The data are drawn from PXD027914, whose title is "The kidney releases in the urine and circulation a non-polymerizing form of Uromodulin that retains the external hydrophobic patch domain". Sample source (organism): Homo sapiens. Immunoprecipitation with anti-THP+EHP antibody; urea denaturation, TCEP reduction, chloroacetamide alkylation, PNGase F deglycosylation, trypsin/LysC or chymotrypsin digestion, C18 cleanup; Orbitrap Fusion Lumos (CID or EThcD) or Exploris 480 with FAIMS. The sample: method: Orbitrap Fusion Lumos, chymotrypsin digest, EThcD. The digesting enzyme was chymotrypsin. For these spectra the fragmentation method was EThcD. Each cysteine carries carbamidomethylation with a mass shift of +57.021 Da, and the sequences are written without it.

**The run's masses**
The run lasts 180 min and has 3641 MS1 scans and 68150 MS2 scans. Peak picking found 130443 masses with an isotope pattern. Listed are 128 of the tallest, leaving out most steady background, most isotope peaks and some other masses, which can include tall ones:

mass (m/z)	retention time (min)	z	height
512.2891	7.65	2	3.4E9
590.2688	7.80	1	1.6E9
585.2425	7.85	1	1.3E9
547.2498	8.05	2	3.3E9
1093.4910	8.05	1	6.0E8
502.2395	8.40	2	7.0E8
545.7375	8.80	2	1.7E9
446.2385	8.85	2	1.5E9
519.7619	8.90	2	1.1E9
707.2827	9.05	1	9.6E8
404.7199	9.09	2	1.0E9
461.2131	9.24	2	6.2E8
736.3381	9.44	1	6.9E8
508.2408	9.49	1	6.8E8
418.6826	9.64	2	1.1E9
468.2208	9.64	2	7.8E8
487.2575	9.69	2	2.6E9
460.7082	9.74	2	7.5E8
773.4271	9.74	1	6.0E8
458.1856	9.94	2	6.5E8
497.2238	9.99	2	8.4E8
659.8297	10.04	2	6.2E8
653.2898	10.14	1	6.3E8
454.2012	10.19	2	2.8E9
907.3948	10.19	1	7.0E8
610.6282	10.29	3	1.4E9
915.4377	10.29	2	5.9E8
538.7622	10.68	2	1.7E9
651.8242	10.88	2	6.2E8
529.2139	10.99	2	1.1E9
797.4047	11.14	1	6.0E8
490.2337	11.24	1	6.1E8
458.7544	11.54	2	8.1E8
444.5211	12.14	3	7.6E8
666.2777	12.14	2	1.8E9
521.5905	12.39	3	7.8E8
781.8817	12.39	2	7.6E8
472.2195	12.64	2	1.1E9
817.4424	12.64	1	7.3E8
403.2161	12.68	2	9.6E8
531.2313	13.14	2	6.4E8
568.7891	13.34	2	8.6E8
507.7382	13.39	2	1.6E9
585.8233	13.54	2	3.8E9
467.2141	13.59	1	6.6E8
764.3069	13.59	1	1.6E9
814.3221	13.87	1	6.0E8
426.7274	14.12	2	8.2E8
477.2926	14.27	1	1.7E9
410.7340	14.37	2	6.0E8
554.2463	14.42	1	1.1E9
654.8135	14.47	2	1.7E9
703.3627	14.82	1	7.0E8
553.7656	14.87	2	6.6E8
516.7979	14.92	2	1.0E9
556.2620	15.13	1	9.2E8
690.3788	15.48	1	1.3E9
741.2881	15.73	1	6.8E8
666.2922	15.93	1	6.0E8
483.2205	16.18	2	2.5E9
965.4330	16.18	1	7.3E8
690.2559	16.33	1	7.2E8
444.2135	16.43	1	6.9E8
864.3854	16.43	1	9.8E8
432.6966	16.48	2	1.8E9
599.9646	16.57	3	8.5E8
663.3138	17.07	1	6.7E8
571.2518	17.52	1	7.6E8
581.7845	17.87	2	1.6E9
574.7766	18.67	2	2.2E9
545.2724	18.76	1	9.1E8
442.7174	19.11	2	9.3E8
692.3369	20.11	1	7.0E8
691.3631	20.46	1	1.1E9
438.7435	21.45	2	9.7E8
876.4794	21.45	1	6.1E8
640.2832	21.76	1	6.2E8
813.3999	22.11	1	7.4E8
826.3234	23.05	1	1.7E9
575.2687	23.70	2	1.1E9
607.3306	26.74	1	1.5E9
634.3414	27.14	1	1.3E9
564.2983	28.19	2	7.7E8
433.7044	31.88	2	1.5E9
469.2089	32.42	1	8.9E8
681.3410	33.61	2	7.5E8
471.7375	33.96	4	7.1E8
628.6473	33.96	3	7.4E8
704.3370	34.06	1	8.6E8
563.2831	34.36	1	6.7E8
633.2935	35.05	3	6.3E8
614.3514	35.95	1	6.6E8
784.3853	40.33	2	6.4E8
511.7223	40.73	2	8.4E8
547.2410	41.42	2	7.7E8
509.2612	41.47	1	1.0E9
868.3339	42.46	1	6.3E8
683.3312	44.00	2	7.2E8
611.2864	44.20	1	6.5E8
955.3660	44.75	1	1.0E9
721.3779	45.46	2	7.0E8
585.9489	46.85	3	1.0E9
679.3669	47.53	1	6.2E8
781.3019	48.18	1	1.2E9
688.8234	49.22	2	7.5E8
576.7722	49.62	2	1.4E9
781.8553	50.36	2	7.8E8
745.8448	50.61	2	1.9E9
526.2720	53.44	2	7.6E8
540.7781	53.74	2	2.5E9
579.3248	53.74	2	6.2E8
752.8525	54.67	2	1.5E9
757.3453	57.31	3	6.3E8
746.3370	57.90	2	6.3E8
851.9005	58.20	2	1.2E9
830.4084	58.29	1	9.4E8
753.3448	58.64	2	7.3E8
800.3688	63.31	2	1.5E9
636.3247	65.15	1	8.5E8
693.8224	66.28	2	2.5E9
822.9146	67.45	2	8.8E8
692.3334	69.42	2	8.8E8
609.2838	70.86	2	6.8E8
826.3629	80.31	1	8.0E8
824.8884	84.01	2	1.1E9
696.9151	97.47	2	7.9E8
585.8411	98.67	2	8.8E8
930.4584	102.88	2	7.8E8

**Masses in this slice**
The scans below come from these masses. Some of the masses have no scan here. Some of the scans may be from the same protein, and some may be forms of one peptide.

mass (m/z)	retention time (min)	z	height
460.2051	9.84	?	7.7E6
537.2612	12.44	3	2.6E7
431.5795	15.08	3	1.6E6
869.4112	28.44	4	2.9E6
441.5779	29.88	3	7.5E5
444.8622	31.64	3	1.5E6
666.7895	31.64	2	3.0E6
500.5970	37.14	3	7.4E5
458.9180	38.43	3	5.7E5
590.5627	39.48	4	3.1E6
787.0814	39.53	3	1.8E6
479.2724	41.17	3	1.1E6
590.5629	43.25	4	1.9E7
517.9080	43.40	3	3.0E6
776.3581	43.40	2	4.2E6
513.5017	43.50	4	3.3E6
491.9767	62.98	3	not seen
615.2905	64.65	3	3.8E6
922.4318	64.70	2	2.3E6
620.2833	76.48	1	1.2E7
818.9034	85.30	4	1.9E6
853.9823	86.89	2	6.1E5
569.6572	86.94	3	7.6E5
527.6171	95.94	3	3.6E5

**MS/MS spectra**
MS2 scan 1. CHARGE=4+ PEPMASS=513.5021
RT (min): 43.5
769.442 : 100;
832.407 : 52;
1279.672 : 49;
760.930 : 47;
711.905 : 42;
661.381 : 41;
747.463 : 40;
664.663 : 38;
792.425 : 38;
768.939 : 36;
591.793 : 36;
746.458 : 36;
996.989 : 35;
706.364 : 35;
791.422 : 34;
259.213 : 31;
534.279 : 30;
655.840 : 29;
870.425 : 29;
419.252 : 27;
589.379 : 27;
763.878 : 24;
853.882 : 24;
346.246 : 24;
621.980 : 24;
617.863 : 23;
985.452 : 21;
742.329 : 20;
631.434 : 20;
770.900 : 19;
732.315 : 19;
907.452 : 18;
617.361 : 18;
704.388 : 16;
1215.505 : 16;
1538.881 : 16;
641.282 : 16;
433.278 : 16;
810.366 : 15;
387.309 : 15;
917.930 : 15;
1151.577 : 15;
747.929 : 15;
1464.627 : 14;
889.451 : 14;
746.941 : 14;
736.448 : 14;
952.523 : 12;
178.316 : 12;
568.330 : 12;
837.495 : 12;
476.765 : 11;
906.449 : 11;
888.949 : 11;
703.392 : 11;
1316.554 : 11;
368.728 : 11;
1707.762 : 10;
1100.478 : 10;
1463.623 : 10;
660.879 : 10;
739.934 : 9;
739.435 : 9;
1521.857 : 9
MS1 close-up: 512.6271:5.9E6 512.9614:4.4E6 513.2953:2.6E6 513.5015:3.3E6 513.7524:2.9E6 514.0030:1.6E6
Top hit: SIKSRFTDDDKTDHLSW - secure, 99%
Labelled peaks:
z5	641.282
z6	742.329
z7	870.425
z8	985.452
z9	1100.478
z10	1215.505
z11	1316.554
z12	1463.623
z12^2	732.315
z13^2	810.366
z14^2	853.882
z15^2	917.930
c3	346.246
c4	433.278
c5	589.379
c6	736.448
c6^2	368.728
c7	837.495
c7^2	419.252
c8	952.523
c8^2	476.765
c9^2	534.279
c10^2	591.793
c11^2	655.840
c12^2	706.364
c13^2	763.878
c14^2	832.407
c15^2	888.949
c16^3	621.980
z12+1	1464.627
z14+1	1707.762
c15^2 13C	889.451

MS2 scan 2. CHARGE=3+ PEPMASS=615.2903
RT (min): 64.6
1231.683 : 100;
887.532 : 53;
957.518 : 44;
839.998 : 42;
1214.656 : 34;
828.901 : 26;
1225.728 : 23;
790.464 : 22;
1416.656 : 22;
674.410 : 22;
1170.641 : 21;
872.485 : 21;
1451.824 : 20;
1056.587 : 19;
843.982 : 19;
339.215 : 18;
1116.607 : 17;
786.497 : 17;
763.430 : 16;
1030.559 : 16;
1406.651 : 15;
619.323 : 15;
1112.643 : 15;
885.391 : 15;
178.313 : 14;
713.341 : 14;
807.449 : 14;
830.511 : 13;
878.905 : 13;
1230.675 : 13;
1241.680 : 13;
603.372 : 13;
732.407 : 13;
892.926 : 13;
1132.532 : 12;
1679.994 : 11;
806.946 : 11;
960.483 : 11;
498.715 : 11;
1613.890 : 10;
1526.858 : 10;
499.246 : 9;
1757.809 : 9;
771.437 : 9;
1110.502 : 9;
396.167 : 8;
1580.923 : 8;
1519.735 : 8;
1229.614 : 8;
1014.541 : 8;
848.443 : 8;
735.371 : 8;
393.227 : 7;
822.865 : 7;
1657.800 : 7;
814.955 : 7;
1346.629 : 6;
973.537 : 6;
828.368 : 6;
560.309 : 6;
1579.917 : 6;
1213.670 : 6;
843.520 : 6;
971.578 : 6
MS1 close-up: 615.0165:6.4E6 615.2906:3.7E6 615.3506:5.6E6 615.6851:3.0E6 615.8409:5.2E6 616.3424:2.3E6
Top hit: ALHCDVDGQPAPQLHW - secure, 99%
Labelled peaks:
y7	848.443
z6	735.371
z8	960.483
z10	1132.532
z12	1346.629
z15^2	878.905
b9^2	498.715
c3	339.215
c4	499.246
c6	713.341
c7	828.368
c8	885.391
c10	1110.502
c13	1406.651
c14	1519.735
c15^2	828.901
y11-18	1229.614
z15+1	1757.809

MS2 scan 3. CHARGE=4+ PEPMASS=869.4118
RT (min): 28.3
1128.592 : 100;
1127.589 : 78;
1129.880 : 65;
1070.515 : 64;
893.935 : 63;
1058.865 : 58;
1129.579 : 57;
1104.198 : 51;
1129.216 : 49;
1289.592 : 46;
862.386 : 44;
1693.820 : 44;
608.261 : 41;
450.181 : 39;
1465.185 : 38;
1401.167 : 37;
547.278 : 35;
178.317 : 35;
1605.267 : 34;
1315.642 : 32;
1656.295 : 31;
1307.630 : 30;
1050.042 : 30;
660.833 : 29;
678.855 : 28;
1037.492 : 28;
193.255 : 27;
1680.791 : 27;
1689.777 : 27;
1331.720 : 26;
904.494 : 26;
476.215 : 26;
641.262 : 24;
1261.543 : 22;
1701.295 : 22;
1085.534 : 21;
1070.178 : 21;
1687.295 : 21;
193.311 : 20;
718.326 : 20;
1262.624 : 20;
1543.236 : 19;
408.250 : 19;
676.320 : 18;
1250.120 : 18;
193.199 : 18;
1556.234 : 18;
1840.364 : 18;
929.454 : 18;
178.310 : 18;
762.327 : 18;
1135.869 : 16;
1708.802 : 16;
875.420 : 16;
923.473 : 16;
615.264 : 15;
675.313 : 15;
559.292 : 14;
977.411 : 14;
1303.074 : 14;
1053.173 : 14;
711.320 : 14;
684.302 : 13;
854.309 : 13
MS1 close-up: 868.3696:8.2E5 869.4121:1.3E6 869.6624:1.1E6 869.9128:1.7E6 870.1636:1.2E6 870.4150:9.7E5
Top hit: AAACREGEDNSKRNPIAKIHSDCAANQQVTY - probable, 90%
Labelled peaks:
y23^2	1315.642
z15	1689.777
z19^2	1085.534
z22^2	1250.120
z23^2	1307.630
z26^2	1465.185
z27^2	1543.236
c5	547.278
c6	676.320
c8	862.386
c9	977.411
c16^2	893.935
c17^2	929.454
c19^2	1050.042
c28^3	1037.492
c29^2	1605.267
c29^3	1070.515
c30^3	1104.198
c6-1	675.313

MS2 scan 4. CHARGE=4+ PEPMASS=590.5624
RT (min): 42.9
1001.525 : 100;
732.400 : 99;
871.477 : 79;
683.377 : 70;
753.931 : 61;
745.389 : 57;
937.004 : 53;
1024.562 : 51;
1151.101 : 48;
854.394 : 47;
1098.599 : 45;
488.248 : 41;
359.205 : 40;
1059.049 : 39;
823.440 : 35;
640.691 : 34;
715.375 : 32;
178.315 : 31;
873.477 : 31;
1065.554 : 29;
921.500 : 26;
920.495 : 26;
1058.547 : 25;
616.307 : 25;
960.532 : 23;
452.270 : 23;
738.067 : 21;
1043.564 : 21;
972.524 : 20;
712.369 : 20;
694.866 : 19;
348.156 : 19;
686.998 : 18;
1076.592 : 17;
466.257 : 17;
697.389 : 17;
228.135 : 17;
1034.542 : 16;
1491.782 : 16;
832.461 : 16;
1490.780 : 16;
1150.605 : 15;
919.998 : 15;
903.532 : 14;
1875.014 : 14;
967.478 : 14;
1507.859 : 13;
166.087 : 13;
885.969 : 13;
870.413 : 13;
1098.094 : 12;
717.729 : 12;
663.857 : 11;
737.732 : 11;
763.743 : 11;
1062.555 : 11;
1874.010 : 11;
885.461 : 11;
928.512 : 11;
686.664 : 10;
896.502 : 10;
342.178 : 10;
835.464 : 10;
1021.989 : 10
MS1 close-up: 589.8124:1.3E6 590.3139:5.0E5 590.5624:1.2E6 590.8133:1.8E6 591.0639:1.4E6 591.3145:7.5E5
Top hit: YINNEQVRTARPPLREQQF - uncertain, 60%
Labelled peaks:
y1	166.087
y18^2	1098.599
z11^2	663.857
z15^2	919.998
c8	1034.542
c14^2	835.464
c18^3	737.732
c18^3 13C	738.067
z15^2 13C	920.495

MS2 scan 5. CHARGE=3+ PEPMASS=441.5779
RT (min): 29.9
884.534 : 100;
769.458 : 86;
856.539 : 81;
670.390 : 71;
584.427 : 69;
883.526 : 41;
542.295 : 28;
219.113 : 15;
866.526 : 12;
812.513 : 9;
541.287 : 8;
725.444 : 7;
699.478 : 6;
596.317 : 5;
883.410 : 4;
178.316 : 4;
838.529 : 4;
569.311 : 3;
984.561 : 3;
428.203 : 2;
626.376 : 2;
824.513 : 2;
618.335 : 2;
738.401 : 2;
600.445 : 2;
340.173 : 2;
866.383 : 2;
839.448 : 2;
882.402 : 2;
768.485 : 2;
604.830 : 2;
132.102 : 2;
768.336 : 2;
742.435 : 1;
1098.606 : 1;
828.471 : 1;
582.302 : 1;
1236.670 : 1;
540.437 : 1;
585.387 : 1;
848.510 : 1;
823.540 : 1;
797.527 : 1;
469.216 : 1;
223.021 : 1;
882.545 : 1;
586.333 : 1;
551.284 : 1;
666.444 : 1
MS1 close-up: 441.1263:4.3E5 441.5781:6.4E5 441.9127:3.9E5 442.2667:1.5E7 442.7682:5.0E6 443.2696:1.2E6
Top hit: AHNEIRTVAAGAL - probable, 90%
Labelled peaks:
y1	132.102
z7	586.333
z8	742.435
z10	984.561
z11	1098.606
z12^2	618.335
b12^2	596.317
c3	340.173
c4	469.216
c5	582.302
c6	738.401
c7	839.448
c11^2	569.311
c12^2	604.830
z12+1	1236.670

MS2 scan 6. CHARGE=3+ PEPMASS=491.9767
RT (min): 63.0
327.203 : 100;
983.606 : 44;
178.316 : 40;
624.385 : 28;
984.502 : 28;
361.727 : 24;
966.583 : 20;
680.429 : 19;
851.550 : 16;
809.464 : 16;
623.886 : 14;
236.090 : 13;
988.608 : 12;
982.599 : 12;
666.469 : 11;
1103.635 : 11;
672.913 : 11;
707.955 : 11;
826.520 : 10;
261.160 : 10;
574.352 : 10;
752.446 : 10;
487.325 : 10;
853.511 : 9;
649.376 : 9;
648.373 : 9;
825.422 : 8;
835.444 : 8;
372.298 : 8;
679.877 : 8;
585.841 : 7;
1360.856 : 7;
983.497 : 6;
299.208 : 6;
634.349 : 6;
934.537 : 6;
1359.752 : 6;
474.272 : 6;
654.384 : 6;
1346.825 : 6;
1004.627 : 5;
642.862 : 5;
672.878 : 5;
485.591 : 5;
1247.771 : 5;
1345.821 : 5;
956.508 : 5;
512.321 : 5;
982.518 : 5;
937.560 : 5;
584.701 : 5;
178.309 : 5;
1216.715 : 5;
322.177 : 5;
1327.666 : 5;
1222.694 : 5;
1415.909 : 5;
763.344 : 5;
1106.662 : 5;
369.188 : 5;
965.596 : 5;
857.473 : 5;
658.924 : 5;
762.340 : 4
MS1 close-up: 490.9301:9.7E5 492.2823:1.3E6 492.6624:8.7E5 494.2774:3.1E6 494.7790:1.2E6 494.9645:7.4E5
Top hit: IKIDHQGKLPVLL - secure, 99%
Labelled peaks:
y9	1004.627
z6	666.469
z8	851.550
z9	988.608
z10	1103.635
z11	1216.715
z12^2	672.913
c3	372.298
c4	487.325
c5	624.385
c6	752.446
c7	809.464
c8	937.560
c10^2	574.352
c11^2	623.886
c12^2	680.429
z12+1	1345.821
int. GKL	299.208
z12+1 13C	1346.825

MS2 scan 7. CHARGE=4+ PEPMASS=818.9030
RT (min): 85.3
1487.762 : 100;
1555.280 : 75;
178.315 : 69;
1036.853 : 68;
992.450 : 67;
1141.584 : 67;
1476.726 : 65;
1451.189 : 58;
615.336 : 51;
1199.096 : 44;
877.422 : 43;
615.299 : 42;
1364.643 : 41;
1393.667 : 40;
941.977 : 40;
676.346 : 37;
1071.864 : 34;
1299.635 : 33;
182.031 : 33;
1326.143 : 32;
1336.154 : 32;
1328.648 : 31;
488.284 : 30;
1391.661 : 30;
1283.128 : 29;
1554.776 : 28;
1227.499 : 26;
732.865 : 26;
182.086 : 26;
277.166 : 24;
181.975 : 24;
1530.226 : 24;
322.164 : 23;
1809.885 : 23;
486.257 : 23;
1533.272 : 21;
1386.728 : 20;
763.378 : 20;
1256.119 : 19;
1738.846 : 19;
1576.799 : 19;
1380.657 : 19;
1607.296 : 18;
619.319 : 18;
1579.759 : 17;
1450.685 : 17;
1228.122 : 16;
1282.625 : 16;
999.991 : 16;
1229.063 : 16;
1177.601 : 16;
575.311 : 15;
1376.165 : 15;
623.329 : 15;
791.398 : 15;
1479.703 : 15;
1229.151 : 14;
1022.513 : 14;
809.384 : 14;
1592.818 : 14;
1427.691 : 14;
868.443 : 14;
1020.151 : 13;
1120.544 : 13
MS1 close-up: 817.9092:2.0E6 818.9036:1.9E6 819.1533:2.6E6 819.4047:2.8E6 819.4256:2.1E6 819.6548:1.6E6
Top hit: VVTGNMGSNDKVGDFVATDLDTGRPSTTVRY - secure, 99%
Labelled peaks:
y14^2	791.398
y25^2	1336.154
z2	322.164
z5	623.329
z13^2	732.865
z16^2	868.443
z17^2	941.977
z21^2	1141.584
z22^2	1199.096
z23^2	1256.119
z24^2	1299.635
z26^2	1393.667
z27^2	1450.685
z29^3	1020.151
c5	488.284
c6	619.319
c7	676.346
c8	763.378
c9	877.422
c10	992.450
c11	1120.544
c14	1391.661
c18	1809.885
c25^2	1282.625
c26^2	1326.143
c29^2	1476.726
c30^2	1554.776
c30^3	1036.853
int. PSTTV	486.257
c25^2 13C	1283.128
c30^2 13C	1555.280

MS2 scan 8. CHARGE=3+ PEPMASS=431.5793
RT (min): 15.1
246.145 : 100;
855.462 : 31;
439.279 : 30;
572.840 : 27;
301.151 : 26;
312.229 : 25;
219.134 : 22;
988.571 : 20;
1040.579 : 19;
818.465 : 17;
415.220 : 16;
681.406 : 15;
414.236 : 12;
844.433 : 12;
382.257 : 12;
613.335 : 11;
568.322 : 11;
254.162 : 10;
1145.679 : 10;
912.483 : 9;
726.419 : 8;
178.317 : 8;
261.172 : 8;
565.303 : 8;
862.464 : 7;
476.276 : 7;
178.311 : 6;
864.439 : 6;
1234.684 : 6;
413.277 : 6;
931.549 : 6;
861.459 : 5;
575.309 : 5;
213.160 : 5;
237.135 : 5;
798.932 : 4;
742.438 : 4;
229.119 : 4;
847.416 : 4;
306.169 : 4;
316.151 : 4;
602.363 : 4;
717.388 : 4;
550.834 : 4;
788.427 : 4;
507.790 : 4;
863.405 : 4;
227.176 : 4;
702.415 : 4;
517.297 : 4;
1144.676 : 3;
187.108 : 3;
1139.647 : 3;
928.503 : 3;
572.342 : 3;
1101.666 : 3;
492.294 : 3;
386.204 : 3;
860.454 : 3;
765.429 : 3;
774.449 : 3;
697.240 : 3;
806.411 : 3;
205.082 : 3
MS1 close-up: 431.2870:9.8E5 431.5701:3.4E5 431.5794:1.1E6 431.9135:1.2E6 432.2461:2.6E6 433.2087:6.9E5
Top hit: HVKGEIHLGRF - secure, 99%
Labelled peaks:
y4	492.294
y6	742.438
y8	928.503
z2	306.169
z4	476.276
z5	613.335
z6	726.419
z7	855.462
z8	912.483
z9	1040.579
z10	1139.647
b2	237.135
c2	254.162
c3	382.257
c4	439.279
c5	568.322
c6	681.406
c7	818.465
c8	931.549
c9	988.571
c10	1144.676
c10^2	572.840
int. VKGE	414.236

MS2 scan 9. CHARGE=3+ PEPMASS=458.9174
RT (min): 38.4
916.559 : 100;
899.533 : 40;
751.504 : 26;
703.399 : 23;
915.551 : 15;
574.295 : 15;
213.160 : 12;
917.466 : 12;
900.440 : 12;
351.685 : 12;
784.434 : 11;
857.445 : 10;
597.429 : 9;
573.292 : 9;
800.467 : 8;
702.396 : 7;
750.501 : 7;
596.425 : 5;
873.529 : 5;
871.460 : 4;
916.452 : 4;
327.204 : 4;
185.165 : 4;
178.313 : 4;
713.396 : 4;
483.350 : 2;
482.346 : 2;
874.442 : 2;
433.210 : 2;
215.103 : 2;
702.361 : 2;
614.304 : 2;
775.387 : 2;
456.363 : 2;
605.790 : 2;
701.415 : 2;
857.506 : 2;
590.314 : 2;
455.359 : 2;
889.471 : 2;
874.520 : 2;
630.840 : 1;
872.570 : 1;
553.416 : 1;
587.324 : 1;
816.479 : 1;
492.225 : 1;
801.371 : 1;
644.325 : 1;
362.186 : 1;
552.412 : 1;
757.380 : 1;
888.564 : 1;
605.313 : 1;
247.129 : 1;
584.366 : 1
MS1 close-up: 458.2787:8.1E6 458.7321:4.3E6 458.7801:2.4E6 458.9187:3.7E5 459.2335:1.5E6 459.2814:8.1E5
Top hit: no peptide assigned

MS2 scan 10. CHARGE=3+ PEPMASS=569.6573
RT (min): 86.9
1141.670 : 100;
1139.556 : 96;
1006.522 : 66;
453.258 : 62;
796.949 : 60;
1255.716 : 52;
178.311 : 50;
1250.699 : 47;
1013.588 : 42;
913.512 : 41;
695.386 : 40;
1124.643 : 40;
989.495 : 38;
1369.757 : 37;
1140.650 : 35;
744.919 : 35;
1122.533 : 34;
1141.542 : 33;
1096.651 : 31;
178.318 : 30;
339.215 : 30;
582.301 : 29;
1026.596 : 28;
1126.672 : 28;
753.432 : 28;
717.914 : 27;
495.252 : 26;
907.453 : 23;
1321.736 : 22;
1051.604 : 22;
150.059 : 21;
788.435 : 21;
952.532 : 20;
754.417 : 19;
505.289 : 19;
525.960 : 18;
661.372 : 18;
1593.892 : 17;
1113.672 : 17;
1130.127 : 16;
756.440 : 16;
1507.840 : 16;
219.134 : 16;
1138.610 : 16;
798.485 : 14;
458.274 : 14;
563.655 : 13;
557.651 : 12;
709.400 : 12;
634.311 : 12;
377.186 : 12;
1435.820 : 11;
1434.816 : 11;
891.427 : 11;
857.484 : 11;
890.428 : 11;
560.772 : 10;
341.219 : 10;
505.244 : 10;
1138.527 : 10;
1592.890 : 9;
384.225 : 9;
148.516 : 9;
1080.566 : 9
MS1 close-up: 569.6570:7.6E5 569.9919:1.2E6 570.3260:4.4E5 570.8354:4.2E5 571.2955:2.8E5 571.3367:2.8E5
Relative to scan 5, this peptide measures about 384.24 Da heavier. Shifted by that mass, divided by the ion's charge: scan 5's b12^2 to 788.435 (b16^2 here), c12^2 to 796.949 (c16^2 here), z8 to 1126.672 (z12 here).
Top hit: LAHNEIRTVAAGALASL - secure, 99%
Labelled peaks:
y2	219.134
z5	458.274
z9	756.440
z10	857.484
z11	1013.588
z12	1126.672
z13	1255.716
z14	1369.757
b14^2	709.400
b15^2	744.919
b16^2	788.435
c3	339.215
c4	453.258
c5	582.301
c6	695.386
c8	952.532
c9	1051.604
c12	1250.699
c13	1321.736
c13^2	661.372
c14	1434.816
c14^2	717.914
c15^2	753.432
c16	1592.890
c16^2	796.949
precursor-18^3	563.655
c14 13C	1435.820
c16 13C	1593.892

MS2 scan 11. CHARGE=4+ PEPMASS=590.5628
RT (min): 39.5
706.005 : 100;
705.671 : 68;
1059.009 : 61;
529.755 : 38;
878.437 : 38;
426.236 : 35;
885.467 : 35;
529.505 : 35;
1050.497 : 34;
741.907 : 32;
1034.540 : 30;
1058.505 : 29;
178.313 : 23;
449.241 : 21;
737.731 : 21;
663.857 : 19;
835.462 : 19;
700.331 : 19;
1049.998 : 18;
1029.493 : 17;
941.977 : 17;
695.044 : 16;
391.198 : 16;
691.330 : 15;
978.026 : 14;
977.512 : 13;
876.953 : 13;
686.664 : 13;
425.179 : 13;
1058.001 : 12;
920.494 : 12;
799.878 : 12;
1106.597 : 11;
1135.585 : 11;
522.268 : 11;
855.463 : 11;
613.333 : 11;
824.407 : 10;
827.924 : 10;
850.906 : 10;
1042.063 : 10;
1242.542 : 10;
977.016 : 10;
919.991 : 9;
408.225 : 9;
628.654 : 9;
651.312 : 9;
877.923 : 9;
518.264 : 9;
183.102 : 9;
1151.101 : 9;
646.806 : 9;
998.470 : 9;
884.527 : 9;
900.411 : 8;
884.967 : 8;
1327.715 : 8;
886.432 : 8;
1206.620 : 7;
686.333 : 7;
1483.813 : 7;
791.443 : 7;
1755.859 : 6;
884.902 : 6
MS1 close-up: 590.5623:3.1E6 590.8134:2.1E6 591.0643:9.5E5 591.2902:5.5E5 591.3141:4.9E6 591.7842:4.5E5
Top hit: YINNEQVRTARPPLREQQF - secure, 99%
Labelled peaks:
z5	691.330
z10^2	613.333
z11^2	663.857
z12^2	741.907
z13^2	791.443
z14^2	855.463
z15^2	919.991
z16^2	977.016
b3	391.198
b11^3	449.241
c3	408.225
c4	522.268
c5	651.312
c7	878.437
c8	1034.540
c9	1135.585
c10	1206.620
c14^2	835.462
c16^2	978.026
c18^3	737.731
z11+1	1327.715
z12+1	1483.813
z15^2 13C	920.494
z16^2 13C	977.512

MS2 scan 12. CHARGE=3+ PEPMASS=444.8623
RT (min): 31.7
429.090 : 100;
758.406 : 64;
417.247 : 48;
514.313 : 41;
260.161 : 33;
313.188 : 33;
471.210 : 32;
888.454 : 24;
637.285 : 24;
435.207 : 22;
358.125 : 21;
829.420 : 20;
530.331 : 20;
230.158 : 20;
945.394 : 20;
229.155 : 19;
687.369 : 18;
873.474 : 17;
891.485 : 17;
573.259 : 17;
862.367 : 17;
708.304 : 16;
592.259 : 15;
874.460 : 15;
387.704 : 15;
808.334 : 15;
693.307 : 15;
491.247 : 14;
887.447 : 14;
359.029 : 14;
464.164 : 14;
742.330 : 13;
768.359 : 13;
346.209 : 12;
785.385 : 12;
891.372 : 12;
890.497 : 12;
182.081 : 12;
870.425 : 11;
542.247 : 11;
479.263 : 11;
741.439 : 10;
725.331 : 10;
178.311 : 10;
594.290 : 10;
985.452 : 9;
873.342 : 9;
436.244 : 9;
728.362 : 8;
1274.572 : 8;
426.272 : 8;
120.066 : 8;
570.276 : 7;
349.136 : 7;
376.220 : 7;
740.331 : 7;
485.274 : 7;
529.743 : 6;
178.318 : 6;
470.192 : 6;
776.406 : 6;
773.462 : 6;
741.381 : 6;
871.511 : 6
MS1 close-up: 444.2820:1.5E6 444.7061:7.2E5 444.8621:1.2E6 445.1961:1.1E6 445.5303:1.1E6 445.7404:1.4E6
Relative to scan 1, this peptide measures about 718.41 Da lighter. The peaks in common include scan 1's z6, z7 and z8. Moved by the same mass, divided by the ion's charge: that scan's c15^2 to 529.743 (c9^2 here).
Top hit: TDDDKTDHLSW - secure, 99%
Labelled peaks:
z6	742.330
z7	870.425
z8	985.452
c3	349.136
c4	464.164
c5	592.259
c6	693.307
c7	808.334
c8	945.394
c9^2	529.743
c10^2	573.259

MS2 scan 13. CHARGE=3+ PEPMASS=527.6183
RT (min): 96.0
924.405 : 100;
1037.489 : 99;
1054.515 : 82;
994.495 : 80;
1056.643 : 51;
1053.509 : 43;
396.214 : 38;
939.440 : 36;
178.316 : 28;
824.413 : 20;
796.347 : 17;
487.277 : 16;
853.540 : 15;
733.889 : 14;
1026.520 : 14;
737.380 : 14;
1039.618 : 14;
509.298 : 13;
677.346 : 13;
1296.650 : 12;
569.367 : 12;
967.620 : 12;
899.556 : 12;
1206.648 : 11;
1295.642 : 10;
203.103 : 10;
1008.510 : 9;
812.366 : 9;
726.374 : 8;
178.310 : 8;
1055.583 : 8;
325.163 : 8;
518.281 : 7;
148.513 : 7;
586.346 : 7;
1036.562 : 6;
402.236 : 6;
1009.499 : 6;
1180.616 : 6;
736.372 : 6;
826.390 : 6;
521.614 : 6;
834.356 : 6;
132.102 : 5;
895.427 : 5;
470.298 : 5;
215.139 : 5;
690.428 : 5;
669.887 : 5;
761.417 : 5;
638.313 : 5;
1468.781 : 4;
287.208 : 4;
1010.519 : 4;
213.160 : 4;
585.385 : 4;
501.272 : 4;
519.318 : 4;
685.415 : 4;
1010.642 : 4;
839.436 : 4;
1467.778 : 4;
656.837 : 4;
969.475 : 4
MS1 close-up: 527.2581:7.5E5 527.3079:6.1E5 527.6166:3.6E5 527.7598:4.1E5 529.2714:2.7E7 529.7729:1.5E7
Top hit: LVGDKVPHDLDM(ox)LL - probable, 90%
Labelled peaks:
y1	132.102
y8	969.475
z10	1180.616
z11	1295.642
z13^2	726.374
b2	213.160
c3	287.208
c4	402.236
c11	1206.648
c12^2	677.346
c13^2	733.889
z11+1	1296.650
precursor-18^3	521.614

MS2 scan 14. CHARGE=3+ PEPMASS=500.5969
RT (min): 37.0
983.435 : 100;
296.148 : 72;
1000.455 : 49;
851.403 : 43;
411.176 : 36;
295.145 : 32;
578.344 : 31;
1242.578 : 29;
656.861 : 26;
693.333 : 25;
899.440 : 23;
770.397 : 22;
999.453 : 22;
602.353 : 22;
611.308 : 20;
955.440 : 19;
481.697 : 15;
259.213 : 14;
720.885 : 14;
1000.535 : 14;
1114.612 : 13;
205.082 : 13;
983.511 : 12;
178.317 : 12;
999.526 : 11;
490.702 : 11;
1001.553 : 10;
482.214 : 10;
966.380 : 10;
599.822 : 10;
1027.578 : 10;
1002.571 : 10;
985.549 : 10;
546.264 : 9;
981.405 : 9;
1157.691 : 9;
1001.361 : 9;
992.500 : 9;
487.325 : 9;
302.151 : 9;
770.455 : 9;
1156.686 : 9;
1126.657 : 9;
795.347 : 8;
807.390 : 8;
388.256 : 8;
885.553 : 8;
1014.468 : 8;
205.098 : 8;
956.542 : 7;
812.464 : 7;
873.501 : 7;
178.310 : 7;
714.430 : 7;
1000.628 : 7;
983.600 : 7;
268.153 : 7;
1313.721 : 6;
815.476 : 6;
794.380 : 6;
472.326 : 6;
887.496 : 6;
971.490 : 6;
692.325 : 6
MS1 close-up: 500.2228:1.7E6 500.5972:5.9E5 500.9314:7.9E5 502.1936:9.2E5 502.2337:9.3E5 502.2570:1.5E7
Top hit: IKEVDEKPASTPW - secure, 99%
Labelled peaks:
y1	205.098
y2	302.151
z7	770.397
z8	899.440
z9	1014.468
z11	1242.578
b11^2	599.822
c2	259.213
c3	388.256
c4	487.325
c5	602.353
c8	956.542
c9	1027.578
c10	1114.612
c12^2	656.861

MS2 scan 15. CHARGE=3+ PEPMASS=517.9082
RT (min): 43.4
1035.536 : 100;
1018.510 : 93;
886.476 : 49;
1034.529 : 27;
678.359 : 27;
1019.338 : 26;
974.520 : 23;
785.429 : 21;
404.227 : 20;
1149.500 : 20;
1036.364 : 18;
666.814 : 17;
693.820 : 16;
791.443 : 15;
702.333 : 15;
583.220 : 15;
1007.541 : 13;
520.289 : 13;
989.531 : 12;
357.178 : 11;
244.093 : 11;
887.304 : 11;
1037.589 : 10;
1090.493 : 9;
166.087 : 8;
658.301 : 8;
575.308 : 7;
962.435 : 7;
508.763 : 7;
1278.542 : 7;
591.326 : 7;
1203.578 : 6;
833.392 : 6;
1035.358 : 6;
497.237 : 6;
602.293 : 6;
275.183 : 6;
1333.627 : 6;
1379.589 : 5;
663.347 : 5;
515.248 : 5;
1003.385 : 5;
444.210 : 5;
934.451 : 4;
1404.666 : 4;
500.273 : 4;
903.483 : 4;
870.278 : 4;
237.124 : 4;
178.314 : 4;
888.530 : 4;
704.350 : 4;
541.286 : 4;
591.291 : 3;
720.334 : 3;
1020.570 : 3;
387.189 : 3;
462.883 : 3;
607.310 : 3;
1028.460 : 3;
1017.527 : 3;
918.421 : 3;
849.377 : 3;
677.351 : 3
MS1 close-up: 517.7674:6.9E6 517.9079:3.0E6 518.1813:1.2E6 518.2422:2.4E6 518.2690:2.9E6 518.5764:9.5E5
Top hit: RTEHYEEQIEAF - secure, 99%
Labelled peaks:
y1	166.087
y2	237.124
y5	607.310
y8	1028.460
z5	591.291
z6	720.334
z7	849.377
z9	1149.500
z10	1278.542
z11	1379.589
b10^2	658.301
b11^2	693.820
c2	275.183
c3	404.227
c4	541.286
c5	704.350
c6	833.392
c7	962.435
c8	1090.493
c9	1203.578
c9^2	602.293
c10^2	666.814
c11^2	702.333

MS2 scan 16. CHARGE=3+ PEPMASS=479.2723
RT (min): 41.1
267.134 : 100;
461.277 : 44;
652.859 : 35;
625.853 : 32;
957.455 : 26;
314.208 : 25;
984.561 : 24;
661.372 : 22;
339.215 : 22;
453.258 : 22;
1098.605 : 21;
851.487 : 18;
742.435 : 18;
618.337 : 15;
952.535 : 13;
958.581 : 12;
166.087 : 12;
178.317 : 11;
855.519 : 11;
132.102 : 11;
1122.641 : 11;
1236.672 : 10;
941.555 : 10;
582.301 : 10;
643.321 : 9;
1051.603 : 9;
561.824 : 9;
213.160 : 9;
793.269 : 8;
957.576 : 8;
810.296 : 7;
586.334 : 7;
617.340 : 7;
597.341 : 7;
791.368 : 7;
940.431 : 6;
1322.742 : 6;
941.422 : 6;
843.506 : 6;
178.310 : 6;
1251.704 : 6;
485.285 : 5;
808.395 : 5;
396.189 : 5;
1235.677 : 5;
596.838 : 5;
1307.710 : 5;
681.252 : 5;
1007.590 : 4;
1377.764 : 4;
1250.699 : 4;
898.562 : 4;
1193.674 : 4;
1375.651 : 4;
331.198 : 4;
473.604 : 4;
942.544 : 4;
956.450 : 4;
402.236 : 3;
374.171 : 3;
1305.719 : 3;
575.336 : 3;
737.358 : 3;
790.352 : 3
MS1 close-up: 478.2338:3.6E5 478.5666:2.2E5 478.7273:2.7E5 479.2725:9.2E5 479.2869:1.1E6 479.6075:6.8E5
Relative to scan 5, the neutral mass is about 113.08 Da heavier. Shared peaks include scan 5's y1, z7, z8, z10, z11 and z12^2. Shifted by that mass, divided by the ion's charge: that scan's b12^2 to 652.859 (b13^2 here), c3 to 453.258 (c4 here), c4 to 582.301 (c5 here), c6 to 851.487 (c7 here), c7 to 952.535 (c8 here).
Top hit: LAHNEIRTVAAGAL - secure, 99%
Labelled peaks:
y1	132.102
y4	331.198
y5	402.236
z6	485.285
z7	586.334
z8	742.435
z9	855.519
z10	984.561
z11	1098.605
z12^2	618.337
b12^2	617.340
b13^2	652.859
c3	339.215
c4	453.258
c5	582.301
c7	851.487
c8	952.535
c9	1051.603
c10	1122.641
c10^2	561.824
c11	1193.674
c11^2	597.341
c12	1250.699
c12^2	625.853
c13^2	661.372
z12+1	1236.672
z13+1	1307.710
c12 13C	1251.704

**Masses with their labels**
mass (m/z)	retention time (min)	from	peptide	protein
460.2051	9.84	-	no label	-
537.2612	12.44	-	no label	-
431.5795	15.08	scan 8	HVKGEIHLGRF	C9
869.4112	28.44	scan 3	AAACREGEDNSKRNPIAKIHSDCAANQQVTY	DSG1, a contaminant
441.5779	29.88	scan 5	AHNEIRTVAAGAL	ISLR
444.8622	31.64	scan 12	TDDDKTDHLSW	ARHGDIA
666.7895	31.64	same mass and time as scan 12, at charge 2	TDDDKTDHLSW	ARHGDIA
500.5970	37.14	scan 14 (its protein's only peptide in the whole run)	IKEVDEKPASTPW	ARPC1A (rests on one peptide)
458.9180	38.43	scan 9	no label	-
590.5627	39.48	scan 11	YINNEQVRTARPPLREQQF	-
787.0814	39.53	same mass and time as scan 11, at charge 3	YINNEQVRTARPPLREQQF	-
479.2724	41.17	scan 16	LAHNEIRTVAAGAL	ISLR
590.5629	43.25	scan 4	YINNEQVRTARPPLREQQF (uncertain)	-
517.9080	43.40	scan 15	RTEHYEEQIEAF	C9
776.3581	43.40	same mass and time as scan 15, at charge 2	RTEHYEEQIEAF	C9
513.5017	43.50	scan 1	SIKSRFTDDDKTDHLSW	ARHGDIA
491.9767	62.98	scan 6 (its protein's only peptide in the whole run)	IKIDHQGKLPVLL	HTRA1 (rests on one peptide)
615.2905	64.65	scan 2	ALHCDVDGQPAPQLHW	ISLR
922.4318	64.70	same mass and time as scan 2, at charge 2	ALHCDVDGQPAPQLHW	ISLR
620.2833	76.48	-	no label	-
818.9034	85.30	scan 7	VVTGNMGSNDKVGDFVATDLDTGRPSTTVRY	DSG1, a contaminant
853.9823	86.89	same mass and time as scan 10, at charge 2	LAHNEIRTVAAGALASL	ISLR
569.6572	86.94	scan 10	LAHNEIRTVAAGALASL	ISLR
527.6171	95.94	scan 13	LVGDKVPHDLDM(ox)LL	PLTP

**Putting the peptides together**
- Scans 1 and 12: 2 peptides of Rho GDP-dissociation inhibitor 1 (ARHGDIA, P52565). These scans cover residues 176-192 of its 204 residues.
- Scans 2, 5, 10 and 16: 4 peptides of Immunoglobulin superfamily containing leucine-rich repeat protein (ISLR, O14498). These scans cover residues 81-97 and 254-269 of its 428 residues.
- Scans 3 and 7: 2 peptides of Desmoglein-1 (DSG1, Q02413), a common contaminant. These scans cover residues 55-85 and 393-423 of its 1049 residues.
- Scans 8 and 15: 2 peptides of Complement component C9 (C9, P02748). These scans cover residues 213-224 and 296-306 of its 559 residues.